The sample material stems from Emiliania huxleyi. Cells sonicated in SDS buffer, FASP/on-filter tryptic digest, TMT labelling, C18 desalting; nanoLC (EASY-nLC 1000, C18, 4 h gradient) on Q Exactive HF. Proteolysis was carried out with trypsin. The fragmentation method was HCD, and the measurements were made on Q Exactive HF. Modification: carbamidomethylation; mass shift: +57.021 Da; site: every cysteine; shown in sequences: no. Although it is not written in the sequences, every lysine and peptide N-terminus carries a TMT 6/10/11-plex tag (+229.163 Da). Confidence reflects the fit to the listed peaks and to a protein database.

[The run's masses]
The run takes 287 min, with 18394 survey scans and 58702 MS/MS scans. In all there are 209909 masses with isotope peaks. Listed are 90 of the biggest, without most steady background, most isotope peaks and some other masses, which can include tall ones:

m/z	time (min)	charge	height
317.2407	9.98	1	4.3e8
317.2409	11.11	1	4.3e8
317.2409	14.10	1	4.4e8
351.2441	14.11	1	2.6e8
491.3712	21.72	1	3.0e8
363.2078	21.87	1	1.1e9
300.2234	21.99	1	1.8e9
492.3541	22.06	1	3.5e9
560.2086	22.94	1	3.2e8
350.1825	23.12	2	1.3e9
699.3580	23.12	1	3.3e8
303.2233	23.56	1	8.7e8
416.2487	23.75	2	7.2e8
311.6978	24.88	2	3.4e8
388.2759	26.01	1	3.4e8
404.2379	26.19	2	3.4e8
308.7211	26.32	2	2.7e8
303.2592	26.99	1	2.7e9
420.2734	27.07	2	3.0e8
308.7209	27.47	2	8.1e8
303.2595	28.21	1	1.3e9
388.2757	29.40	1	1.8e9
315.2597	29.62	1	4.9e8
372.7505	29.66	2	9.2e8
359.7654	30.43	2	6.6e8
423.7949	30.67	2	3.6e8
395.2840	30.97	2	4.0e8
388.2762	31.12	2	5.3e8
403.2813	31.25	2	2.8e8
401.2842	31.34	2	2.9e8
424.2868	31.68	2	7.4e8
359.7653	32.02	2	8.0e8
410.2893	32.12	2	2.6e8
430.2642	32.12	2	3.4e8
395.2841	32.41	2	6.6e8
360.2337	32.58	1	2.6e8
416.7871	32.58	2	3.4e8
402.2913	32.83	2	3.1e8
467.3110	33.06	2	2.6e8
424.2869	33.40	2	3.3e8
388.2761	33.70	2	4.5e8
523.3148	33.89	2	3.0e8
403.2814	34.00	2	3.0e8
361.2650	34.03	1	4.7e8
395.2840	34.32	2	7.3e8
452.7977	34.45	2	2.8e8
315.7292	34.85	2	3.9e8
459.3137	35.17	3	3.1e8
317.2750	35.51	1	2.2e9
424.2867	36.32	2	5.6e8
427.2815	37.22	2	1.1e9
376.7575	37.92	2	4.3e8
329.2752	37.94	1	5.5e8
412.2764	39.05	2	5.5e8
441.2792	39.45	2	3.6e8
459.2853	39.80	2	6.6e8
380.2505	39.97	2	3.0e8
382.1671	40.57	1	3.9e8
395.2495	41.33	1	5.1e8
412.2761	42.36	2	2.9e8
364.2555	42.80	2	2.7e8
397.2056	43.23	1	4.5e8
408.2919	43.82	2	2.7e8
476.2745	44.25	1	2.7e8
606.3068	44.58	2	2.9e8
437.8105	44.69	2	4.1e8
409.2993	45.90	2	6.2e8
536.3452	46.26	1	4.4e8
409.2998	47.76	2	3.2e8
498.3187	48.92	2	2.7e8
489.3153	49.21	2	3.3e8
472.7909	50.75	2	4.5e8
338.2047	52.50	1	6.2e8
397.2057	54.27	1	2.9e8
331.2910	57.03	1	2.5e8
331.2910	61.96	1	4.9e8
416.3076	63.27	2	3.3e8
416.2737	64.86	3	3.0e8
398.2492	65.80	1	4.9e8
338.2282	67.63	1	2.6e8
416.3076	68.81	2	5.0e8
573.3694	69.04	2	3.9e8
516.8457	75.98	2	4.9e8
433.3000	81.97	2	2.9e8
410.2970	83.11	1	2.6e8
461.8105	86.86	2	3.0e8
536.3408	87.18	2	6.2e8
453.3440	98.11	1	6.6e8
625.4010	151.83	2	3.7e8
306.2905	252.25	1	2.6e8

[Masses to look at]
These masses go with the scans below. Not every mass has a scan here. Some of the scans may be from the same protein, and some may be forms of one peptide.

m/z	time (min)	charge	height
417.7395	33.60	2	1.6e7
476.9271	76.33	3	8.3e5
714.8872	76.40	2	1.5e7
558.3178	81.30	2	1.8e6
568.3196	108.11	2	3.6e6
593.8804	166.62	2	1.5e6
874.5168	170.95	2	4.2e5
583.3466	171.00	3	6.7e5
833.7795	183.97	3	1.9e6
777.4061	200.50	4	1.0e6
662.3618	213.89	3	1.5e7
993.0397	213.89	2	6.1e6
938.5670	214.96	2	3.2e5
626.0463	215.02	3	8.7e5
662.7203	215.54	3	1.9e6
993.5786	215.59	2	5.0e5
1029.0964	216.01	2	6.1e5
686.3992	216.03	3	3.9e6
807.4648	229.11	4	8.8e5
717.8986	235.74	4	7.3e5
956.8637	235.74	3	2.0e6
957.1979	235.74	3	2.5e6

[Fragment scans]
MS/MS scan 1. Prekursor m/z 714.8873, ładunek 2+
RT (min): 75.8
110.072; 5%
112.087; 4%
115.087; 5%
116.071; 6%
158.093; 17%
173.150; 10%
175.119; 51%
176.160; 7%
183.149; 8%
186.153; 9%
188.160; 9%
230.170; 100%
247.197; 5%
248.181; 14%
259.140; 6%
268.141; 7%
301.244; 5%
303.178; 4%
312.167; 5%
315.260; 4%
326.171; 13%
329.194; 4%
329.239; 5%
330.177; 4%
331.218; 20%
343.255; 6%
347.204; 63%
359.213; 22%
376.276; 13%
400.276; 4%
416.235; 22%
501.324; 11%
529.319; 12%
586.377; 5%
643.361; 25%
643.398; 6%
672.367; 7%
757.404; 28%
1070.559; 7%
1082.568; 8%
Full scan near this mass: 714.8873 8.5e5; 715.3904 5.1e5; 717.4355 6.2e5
Best candidate: EGLNNPIDATR (near certain, 99%)
What each peak is:
112.09 → imm(R-17)
158.09 → y1-17
175.12 → y1
230.17 → intact tag
259.14 → y2-17
326.17 → PID internal
329.19 → y3-18
330.18 → y3-17
331.22 → a1
347.20 → y3
359.21 → b1
416.24 → b2
501.32 → a3
529.32 → b3
643.36 → b4
672.37 → y6
757.40 → b5
1070.56 → y10
1082.57 → b8

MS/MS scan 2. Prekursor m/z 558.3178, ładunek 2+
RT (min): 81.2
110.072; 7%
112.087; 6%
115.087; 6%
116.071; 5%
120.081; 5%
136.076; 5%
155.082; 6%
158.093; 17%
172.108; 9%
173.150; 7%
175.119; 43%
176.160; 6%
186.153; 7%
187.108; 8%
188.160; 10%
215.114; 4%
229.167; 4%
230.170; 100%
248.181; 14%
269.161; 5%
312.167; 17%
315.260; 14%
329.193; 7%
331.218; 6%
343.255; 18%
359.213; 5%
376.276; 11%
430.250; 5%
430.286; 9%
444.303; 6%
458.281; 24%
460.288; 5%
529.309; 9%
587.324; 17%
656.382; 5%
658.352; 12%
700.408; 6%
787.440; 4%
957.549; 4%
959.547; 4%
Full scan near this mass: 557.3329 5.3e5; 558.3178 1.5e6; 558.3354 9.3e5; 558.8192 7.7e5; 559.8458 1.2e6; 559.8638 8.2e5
Best candidate: LDELSPGR (near certain, 99%)
What each peak is:
112.09 → imm(R-17)
155.08 → PG internal
158.09 → y1-17
175.12 → y1
215.11 → y2-17
230.17 → intact tag
312.17 → y3-17
315.26 → a1
329.19 → y3
343.26 → b1
430.29 → a2
458.28 → b2
529.31 → y5
587.32 → b3
658.35 → y6
700.41 → b4
787.44 → b5

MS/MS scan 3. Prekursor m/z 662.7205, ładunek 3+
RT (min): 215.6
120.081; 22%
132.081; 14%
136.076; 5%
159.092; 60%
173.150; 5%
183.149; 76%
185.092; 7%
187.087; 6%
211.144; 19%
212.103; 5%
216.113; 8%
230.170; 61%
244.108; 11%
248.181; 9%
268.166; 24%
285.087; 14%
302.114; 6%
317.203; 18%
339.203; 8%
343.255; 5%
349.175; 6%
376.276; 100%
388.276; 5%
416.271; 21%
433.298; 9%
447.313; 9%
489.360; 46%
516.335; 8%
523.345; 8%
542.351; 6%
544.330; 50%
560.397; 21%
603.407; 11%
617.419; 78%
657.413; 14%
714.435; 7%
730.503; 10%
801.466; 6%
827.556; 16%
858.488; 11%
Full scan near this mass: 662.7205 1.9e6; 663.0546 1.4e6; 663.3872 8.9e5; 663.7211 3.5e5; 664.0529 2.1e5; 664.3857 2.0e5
Best candidate: SVQLGSGWDPLGALK (near certain, 99%)
What each peak is:
159.09 → imm(W)
183.15 → PL-28 internal
211.14 → PL internal
216.11 → GW-28 internal
230.17 → intact tag
244.11 → GW internal
268.17 → PLG internal
302.11 → WD internal
317.20 → b1
339.20 → PLGA internal
376.28 → y1
388.28 → a2
416.27 → b2
489.36 → y2
516.34 → a3
544.33 → b3
560.40 → y3
617.42 → y4
657.41 → b4
714.44 → b5
730.50 → y5
801.47 → b6
827.56 → y6
858.49 → b7

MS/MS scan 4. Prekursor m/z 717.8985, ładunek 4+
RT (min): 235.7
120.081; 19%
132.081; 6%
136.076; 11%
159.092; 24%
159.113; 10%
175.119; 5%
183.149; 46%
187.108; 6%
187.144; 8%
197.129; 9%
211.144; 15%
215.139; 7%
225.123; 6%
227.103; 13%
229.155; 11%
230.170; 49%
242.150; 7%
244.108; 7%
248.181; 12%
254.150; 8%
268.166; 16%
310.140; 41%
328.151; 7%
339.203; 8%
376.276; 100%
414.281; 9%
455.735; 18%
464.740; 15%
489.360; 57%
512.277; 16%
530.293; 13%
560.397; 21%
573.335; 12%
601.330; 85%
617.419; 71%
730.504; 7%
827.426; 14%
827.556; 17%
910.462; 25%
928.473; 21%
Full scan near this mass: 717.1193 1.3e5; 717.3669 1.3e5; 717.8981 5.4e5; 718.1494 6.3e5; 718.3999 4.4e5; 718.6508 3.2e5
Compared with scan 3, this peptide measures about 882.43 Da heavier. Shared peaks include that scan's y1, y2, y3, y4, y5 and y6.
Best candidate: WGGAPETLASVQLGSGWDPLGALK (very likely, 90%)
What each peak is:
159.09 → imm(W)
159.11 → SV-28 internal
183.15 → PL-28 internal
187.11 → SV internal
187.14 → TL-28 internal
197.13 → TL-18 internal
211.14 → PL internal
215.14 → TL internal
227.10 → PE internal
230.17 → intact tag
242.15 → QL internal
244.11 → GW internal
268.17 → PLG internal
310.14 → PET-18 internal
328.15 → PET internal
339.20 → PLGA internal
376.28 → y1
414.28 → y6^2+
489.36 → y2
512.28 → b3-18
530.29 → b3
560.40 → y3
573.34 → a4
601.33 → b4
617.42 → y4
730.50 → y5
827.43 → b6
827.56 → y6
910.46 → b7-18
928.47 → b7

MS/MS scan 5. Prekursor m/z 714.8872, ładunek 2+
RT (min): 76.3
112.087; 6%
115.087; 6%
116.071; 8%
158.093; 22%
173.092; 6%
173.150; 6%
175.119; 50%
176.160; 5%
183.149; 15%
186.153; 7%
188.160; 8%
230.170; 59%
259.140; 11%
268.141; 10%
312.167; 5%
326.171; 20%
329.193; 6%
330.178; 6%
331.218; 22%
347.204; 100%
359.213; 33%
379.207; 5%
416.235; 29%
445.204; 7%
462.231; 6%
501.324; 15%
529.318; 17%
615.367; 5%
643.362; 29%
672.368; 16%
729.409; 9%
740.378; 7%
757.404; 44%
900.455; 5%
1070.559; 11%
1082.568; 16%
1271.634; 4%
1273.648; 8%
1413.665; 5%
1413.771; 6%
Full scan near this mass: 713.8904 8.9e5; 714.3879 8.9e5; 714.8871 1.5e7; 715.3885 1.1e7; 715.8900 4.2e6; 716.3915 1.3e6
The same precursor as scan 1. The peaks in common include that scan's b3, b4, b5, b8, y1, y3, y6 and y10.
Best candidate: EGLNNPIDATR (near certain, 99%)
What each peak is:
112.09 → imm(R-17)
158.09 → y1-17
173.09 → AT internal
175.12 → y1
230.17 → intact tag
259.14 → y2-17
326.17 → PID internal
329.19 → y3-18
330.18 → y3-17
331.22 → a1
347.20 → y3
359.21 → b1
416.24 → b2
445.20 → y4-17
462.23 → y4
501.32 → a3
529.32 → b3
615.37 → a4
643.36 → b4
672.37 → y6
729.41 → a5
740.38 → b5-17
757.40 → b5
900.46 → y8
1070.56 → y10
1082.57 → b8

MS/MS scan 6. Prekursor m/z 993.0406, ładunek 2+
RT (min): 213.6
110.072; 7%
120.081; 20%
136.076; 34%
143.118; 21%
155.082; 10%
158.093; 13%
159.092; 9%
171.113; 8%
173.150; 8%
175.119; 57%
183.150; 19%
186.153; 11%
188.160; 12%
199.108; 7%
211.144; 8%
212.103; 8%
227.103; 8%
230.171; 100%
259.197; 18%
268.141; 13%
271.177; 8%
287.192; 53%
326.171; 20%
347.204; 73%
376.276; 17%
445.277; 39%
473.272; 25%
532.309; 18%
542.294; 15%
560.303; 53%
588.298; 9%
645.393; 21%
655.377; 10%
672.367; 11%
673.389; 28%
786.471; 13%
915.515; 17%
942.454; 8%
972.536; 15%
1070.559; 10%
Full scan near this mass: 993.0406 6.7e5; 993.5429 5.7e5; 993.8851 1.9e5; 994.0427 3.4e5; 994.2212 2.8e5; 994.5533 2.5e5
Against scan 1, this peptide measures about 556.31 Da heavier. The peaks in common include that scan's y1, y3, y6 and y10. Moved by the same mass: that scan's b1 to 915.52 (b6 here), b2 to 972.54 (b7 here).
Best candidate: GWSILEGLNNPIDATR (near certain, 99%)
What each peak is:
143.12 → GL-28 internal
158.09 → y1-17
159.09 → imm(W)
171.11 → GL internal
175.12 → y1
183.15 → PI-28 internal
211.14 → PI internal
212.10 → NP internal
230.17 → intact tag
259.20 → a1
287.19 → b1
326.17 → PID internal
347.20 → y3
445.28 → a2
473.27 → b2
532.31 → a3
542.29 → b3-18
560.30 → b3
645.39 → a4
655.38 → b4-18
672.37 → y6
673.39 → b4
786.47 → b5
915.52 → b6
972.54 → b7
1070.56 → y10

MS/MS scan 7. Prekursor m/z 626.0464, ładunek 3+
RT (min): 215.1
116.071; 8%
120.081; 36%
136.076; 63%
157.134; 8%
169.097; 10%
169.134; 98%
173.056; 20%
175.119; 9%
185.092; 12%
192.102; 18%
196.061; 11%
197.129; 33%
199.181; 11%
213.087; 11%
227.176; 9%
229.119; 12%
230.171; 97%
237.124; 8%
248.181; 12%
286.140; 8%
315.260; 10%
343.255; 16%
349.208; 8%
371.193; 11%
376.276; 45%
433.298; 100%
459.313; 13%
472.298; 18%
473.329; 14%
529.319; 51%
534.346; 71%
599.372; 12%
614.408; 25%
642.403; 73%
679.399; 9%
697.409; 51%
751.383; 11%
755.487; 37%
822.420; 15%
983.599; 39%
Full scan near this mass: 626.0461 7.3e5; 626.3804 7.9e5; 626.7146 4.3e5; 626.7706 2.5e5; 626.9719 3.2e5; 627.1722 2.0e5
Best candidate: LEGILLDPVYTGK (near certain, 99%)
What each peak is:
136.08 → imm(Y)
169.13 → PV-28 internal
185.09 → DP-28 internal
197.13 → PV internal
199.18 → IL-28 internal
213.09 → DP internal
227.18 → IL internal
229.12 → LD internal
230.17 → intact tag
315.26 → a1
343.26 → b1
349.21 → y4^2+
376.28 → y1
433.30 → y2
472.30 → b2
529.32 → b3
534.35 → y3
614.41 → a4
642.40 → b4
679.40 → y4-18
697.41 → y4
755.49 → b5
983.60 → b7

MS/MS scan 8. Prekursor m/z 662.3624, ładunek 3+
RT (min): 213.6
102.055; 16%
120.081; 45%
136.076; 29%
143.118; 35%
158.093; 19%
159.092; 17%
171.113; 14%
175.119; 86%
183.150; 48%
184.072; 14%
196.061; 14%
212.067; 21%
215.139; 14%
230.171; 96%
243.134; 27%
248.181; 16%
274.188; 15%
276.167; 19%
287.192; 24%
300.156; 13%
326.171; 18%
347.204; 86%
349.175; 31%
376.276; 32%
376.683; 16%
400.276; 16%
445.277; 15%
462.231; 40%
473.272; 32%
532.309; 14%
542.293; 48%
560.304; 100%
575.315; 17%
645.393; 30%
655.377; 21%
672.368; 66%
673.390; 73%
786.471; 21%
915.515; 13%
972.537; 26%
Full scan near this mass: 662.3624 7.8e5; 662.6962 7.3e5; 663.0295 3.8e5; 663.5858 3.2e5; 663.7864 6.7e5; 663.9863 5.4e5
The same neutral mass as scan 6, at another charge and at about the same time. Shared peaks include that scan's b3, b4, b5, b6, b7, y1, y3 and y6.
Best candidate: GWSILEGLNNPIDATR (near certain, 99%)
What each peak is:
102.06 → imm(E)
143.12 → GL-28 internal
158.09 → y1-17
159.09 → imm(W)
171.11 → GL internal
175.12 → y1
215.14 → LE-28 internal
230.17 → intact tag
243.13 → LE internal
276.17 → y2
287.19 → b1
300.16 → LEG internal
326.17 → PID internal
347.20 → y3
445.28 → a2
462.23 → y4
473.27 → b2
532.31 → a3
542.29 → b3-18
560.30 → b3
575.32 → y5
645.39 → a4
655.38 → b4-18
672.37 → y6
673.39 → b4
786.47 → b5
915.52 → b6
972.54 → b7

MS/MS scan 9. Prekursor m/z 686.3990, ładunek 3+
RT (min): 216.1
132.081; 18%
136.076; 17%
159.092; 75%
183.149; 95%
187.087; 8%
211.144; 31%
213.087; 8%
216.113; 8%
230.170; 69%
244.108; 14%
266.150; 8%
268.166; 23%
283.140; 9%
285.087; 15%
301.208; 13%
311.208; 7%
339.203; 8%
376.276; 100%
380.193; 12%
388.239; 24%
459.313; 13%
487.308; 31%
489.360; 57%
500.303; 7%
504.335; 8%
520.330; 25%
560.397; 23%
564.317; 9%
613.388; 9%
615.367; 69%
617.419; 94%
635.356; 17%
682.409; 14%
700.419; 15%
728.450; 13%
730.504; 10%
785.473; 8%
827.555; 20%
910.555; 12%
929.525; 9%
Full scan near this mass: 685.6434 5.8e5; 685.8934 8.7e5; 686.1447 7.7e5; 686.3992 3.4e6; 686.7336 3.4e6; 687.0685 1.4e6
Relative to scan 3, the neutral mass is about 71.04 Da heavier. Recurring here: scan 3's y1, y2, y3, y4, y5 and y6. Shifted by that mass: scan 3's b1 to 388.24 (b2 here), b2 to 487.31 (b3 here), b3 to 615.37 (b4 here), b4 to 728.45 (b5 here), b5 to 785.47 (b6 here).
Best candidate: ASVQLGSGWDPLGALK (near certain, 99%)
What each peak is:
159.09 → imm(W)
183.15 → PL-28 internal
211.14 → PL internal
213.09 → DP internal
216.11 → GW-28 internal
230.17 → intact tag
244.11 → GW internal
268.17 → PLG internal
301.21 → b1
339.20 → PLGA internal
376.28 → y1
388.24 → b2
459.31 → a3
487.31 → b3
489.36 → y2
560.40 → y3
615.37 → b4
617.42 → y4
728.45 → b5
730.50 → y5
785.47 → b6
827.56 → y6
929.53 → b8

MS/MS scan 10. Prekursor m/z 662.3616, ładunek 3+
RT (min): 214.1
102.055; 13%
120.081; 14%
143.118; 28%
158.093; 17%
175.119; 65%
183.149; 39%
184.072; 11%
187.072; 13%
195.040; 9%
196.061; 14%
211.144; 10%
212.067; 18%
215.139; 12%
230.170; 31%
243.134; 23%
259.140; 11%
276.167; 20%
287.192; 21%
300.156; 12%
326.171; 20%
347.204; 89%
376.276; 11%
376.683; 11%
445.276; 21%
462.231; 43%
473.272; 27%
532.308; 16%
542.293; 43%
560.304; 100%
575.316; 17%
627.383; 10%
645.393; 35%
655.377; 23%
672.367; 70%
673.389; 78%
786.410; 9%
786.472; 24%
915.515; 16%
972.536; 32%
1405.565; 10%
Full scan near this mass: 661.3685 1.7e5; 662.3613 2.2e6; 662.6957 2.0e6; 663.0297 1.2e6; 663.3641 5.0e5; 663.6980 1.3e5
Same precursor as scan 8. The peaks in common include scan 8's b6, b7, y1, y2, y3, y4, y5 and y6.
Best candidate: GWSILEGLNNPIDATR (near certain, 99%)
What each peak is:
102.06 → imm(E)
158.09 → y1-17
175.12 → y1
183.15 → PI-28 internal
187.07 → EG internal
211.14 → PI internal
215.14 → LE-28 internal
230.17 → intact tag
243.13 → LE internal
259.14 → y2-17
276.17 → y2
287.19 → b1
300.16 → LEG internal
326.17 → PID internal
347.20 → y3
445.28 → a2
462.23 → y4
473.27 → b2
532.31 → a3
542.29 → b3-18
560.30 → b3
575.32 → y5
645.39 → a4
655.38 → b4-18
672.37 → y6
673.39 → b4
786.41 → y7
786.47 → b5
915.52 → b6
972.54 → b7

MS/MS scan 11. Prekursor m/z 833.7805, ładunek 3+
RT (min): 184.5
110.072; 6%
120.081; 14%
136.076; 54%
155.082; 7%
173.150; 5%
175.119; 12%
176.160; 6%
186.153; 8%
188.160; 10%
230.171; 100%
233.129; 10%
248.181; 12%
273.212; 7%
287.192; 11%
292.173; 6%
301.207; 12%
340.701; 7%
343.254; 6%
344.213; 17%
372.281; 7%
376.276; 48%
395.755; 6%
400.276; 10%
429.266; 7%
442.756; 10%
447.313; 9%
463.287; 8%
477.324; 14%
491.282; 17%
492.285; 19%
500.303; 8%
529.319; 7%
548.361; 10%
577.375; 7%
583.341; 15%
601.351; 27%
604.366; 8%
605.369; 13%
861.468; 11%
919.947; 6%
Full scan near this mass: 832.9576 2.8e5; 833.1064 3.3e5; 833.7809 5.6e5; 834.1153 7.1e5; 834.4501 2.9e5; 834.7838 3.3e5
Best candidate: AAGATPYYIPGGGSNALGALGYAR selected as M+2 (likely, 75%)
What each peak is:
136.08 → imm(Y)
175.12 → y1
230.17 → intact tag
273.21 → a1
301.21 → b1
429.27 → b3
500.30 → b4
583.34 → b5-18
601.35 → b5
861.47 → b7

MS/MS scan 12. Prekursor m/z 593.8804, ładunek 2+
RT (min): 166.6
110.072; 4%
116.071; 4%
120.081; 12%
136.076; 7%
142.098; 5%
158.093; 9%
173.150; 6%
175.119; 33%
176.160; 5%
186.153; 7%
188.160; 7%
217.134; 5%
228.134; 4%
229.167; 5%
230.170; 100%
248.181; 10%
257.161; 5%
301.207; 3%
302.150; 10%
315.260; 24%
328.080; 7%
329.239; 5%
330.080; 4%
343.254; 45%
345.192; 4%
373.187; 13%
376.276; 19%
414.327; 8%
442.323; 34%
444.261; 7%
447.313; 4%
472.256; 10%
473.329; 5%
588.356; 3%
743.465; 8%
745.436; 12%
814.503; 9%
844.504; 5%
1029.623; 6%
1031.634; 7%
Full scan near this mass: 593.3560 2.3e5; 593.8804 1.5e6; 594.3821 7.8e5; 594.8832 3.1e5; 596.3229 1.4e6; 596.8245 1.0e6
Best candidate: LVPFGAVVR (near certain, 99%)
What each peak is:
120.08 → imm(F)
158.09 → y1-17
175.12 → y1
228.13 → GAV internal
230.17 → intact tag
257.16 → y2-17
302.15 → PFG internal
315.26 → a1
343.25 → b1
373.19 → PFGA internal
414.33 → a2
442.32 → b2
472.26 → PFGAV internal
743.47 → b5
745.44 → y7
814.50 → b6
844.50 → y8

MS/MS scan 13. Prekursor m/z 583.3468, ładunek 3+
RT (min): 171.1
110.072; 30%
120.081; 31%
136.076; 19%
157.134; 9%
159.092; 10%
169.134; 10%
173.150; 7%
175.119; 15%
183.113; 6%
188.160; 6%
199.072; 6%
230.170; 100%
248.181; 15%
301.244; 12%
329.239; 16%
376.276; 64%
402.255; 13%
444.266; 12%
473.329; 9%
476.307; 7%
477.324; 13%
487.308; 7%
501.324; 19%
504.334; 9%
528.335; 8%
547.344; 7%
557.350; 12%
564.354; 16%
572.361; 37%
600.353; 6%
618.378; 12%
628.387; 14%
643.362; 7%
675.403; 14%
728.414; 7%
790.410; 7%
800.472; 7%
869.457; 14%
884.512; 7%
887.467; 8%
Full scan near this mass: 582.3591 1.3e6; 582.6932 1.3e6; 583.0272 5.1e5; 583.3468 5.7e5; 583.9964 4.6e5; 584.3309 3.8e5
Best candidate: VDLADGSLALSTK (near certain, 99%)
What each peak is:
230.17 → intact tag
301.24 → a1
329.24 → b1
376.28 → y1
444.27 → b2
477.32 → y2
557.35 → b3
564.35 → y3
628.39 → b4
869.46 → b7-18
887.47 → b7

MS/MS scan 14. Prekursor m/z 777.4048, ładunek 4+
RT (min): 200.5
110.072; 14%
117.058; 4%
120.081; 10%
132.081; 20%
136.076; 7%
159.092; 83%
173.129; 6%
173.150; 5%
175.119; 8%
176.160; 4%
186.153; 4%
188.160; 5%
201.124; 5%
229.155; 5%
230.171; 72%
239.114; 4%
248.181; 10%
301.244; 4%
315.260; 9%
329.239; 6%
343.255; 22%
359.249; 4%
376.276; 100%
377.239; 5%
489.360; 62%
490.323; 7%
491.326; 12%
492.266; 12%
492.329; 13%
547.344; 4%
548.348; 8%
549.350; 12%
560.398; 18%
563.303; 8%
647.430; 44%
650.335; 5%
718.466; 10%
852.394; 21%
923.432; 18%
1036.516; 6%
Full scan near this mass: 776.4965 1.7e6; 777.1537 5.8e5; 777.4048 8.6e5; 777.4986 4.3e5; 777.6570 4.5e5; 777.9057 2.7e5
Best candidate: FDASSDAISIDEVHTAQANWASAIK selected as M+1 (near certain, 98%)
What each peak is:
110.07 → imm(H)
120.08 → imm(F)
159.09 → imm(W)
173.13 → IS-28 internal
201.12 → IS internal
230.17 → intact tag
239.11 → HT internal
359.25 → y1-17
376.28 → y1
377.24 → b1
489.36 → y2
492.27 → b2
560.40 → y3
563.30 → b3
647.43 → y4
650.34 → b4
718.47 → y5
852.39 → b6
923.43 → b7
1036.52 → b8

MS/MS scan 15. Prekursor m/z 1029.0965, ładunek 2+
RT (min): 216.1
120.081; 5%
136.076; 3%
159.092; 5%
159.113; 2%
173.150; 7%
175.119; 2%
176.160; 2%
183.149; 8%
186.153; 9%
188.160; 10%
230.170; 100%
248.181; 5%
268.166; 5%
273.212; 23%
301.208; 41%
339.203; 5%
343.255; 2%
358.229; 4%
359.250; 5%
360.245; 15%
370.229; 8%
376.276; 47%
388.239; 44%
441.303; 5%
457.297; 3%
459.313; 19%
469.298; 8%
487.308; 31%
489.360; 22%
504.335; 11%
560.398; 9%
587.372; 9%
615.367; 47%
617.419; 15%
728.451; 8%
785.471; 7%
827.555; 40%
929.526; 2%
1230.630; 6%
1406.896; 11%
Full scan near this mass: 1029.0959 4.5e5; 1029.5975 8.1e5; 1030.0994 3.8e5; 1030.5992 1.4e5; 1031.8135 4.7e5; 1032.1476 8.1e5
Same neutral mass as scan 9, in a different charge state and at about the same time. The peaks in common include scan 9's b5, b6, b8, y1, y2, y3, y4 and y6.
Best candidate: ASVQLGSGWDPLGALK (near certain, 99%)
What each peak is:
159.09 → imm(W)
230.17 → intact tag
268.17 → PLG internal
273.21 → a1
301.21 → b1
339.20 → PLGA internal
359.25 → y1-17
360.25 → a2
370.23 → b2-18
376.28 → y1
388.24 → b2
459.31 → a3
469.30 → b3-18
487.31 → b3
489.36 → y2
560.40 → y3
587.37 → a4
615.37 → b4
617.42 → y4
728.45 → b5
785.47 → b6
827.56 → y6
929.53 → b8
1230.63 → b10

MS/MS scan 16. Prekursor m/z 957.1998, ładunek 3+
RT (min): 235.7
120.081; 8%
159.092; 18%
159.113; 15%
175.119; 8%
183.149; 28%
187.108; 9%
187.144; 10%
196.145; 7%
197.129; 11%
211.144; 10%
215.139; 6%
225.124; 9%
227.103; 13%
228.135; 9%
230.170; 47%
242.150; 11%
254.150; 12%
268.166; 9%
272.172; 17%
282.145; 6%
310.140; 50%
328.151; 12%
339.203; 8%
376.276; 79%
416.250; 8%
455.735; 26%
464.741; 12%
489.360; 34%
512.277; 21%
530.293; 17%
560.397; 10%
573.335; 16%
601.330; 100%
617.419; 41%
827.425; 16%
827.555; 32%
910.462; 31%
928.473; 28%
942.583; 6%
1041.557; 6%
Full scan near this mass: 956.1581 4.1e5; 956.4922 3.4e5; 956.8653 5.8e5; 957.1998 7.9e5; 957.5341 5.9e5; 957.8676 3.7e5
Best candidate: WGGAPETLASVQLGSGWDPLGALK selected as M+1 (near certain, 99%)
What each peak is:
159.09 → imm(W)
159.11 → SV-28 internal
183.15 → PL-28 internal
187.11 → SV internal
187.14 → TL-28 internal
197.13 → TL-18 internal
211.14 → PL internal
215.14 → TL internal
227.10 → PE internal
228.14 → VQ internal
230.17 → intact tag
242.15 → QL internal
268.17 → PLG internal
310.14 → PET-18 internal
328.15 → PET internal
339.20 → PLGA internal
376.28 → y1
416.25 → b1
489.36 → y2
512.28 → b3-18
530.29 → b3
560.40 → y3
573.34 → a4
601.33 → b4
617.42 → y4
827.43 → b6
827.56 → y6
910.46 → b7-18
928.47 → b7
942.58 → y7
1041.56 → b8

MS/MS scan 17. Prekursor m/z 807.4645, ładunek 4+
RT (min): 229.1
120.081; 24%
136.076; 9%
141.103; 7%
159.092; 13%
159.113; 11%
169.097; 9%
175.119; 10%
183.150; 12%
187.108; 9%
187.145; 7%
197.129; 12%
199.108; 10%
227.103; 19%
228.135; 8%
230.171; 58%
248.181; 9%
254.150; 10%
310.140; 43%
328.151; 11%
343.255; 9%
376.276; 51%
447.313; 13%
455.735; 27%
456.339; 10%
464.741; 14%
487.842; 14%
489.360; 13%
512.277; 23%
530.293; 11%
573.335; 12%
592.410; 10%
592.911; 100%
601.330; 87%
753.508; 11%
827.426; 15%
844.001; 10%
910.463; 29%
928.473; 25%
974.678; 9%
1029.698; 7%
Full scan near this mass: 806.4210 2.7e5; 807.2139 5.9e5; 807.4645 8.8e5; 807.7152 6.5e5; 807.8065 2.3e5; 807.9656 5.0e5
Best candidate: WGGAPETLASVQLGSGWDPLGALKK selected as M+1 (very likely, 90%)
What each peak is:
141.10 → AP-28 internal
159.09 → imm(W)
159.11 → SV-28 internal
169.10 → AP internal
187.11 → SV internal
199.11 → PE-28 internal
227.10 → PE internal
228.14 → VQ internal
230.17 → intact tag
310.14 → PET-18 internal
328.15 → PET internal
376.28 → y1
487.84 → y5^2+
512.28 → b3-18
530.29 → b3
573.34 → a4
592.91 → y7^2+
601.33 → b4
827.43 → b6
844.00 → y12^2+
910.46 → b7-18
928.47 → b7
974.68 → y5

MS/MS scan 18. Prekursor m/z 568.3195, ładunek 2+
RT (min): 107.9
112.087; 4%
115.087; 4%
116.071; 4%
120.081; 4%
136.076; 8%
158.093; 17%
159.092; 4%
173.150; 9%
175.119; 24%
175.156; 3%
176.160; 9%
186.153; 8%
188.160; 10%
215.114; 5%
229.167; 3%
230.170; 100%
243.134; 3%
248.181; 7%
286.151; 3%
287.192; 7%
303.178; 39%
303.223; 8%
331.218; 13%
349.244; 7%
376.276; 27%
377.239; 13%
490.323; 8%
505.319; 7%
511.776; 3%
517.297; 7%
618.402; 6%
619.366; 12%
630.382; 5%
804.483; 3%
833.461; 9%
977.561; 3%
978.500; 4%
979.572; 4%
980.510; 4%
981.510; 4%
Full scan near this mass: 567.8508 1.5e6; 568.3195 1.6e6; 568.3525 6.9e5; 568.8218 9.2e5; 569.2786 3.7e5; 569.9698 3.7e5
Best candidate: FLEVDAGR (near certain, 98%)
What each peak is:
112.09 → imm(R-17)
120.08 → imm(F)
158.09 → y1-17
175.12 → y1
215.11 → y2-17
230.17 → intact tag
286.15 → y3-17
303.18 → y3
349.24 → a1
377.24 → b1
490.32 → b2
619.37 → b3
833.46 → b5

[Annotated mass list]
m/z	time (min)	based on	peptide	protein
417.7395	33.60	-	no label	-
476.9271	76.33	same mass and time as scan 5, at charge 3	EGLNNPIDATR	Uncharacterized protein (R1CGD3)
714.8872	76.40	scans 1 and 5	EGLNNPIDATR	Uncharacterized protein (R1CGD3)
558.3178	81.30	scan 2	LDELSPGR	S1 motif domain-containing protein (A0A7S3SD34)
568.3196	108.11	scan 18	FLEVDAGR	S1 motif domain-containing protein (A0A7S3SD34)
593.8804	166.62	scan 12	LVPFGAVVR	S1 motif domain-containing protein (A0A7S3SD34)
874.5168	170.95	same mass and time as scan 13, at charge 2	VDLADGSLALSTK	S1 motif domain-containing protein (A0A7S3SD34)
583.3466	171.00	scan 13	VDLADGSLALSTK	S1 motif domain-containing protein (A0A7S3SD34)
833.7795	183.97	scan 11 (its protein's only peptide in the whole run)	AAGATPYYIPGGGSNALGALGYAR selected as M+2 (uncertain)	Tryptophan synthase beta chain-like PALP domain-containing protein (R1DRB5), if the peptide is right (rests on one peptide)
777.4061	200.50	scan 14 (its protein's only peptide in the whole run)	FDASSDAISIDEVHTAQANWASAIK selected as M+1	Uncharacterized protein (R1FEQ5) (rests on one peptide)
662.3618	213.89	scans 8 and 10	GWSILEGLNNPIDATR	Uncharacterized protein (R1CGD3)
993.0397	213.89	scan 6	GWSILEGLNNPIDATR	Uncharacterized protein (R1CGD3)
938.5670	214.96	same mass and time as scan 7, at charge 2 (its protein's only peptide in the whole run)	LEGILLDPVYTGK	Tryptophan synthase beta chain-like PALP domain-containing protein (R1DRB5) (rests on one peptide)
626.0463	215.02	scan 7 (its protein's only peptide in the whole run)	LEGILLDPVYTGK	Tryptophan synthase beta chain-like PALP domain-containing protein (R1DRB5) (rests on one peptide)
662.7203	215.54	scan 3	SVQLGSGWDPLGALK	Uncharacterized protein (R1CGD3)
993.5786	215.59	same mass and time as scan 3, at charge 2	SVQLGSGWDPLGALK	Uncharacterized protein (R1CGD3)
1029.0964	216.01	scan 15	ASVQLGSGWDPLGALK	Uncharacterized protein (R1CGD3)
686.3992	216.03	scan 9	ASVQLGSGWDPLGALK	Uncharacterized protein (R1CGD3)
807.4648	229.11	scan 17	WGGAPETLASVQLGSGWDPLGALKK selected as M+1	Uncharacterized protein (R1CGD3)
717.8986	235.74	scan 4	WGGAPETLASVQLGSGWDPLGALK	Uncharacterized protein (R1CGD3)
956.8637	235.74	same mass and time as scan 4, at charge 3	WGGAPETLASVQLGSGWDPLGALK	Uncharacterized protein (R1CGD3)
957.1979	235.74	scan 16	WGGAPETLASVQLGSGWDPLGALK selected as M+1	Uncharacterized protein (R1CGD3)

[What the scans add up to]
- Scans 1, 3, 4, 5, 6, 8, 9, 10, 15, 16 and 17: 6 peptides of Uncharacterized protein (EMIHUDRAFT_444395, R1CGD3). These scans cover residues 46-61 and 72-96 of its 128 residues.
- Scans 2, 12, 13 and 18: 4 peptides of S1 motif domain-containing protein (EHUX00137_LOCUS17808, A0A7S3SD34). These scans cover residues 198-205, 221-228, 237-245 and 284-296 of its 327 residues.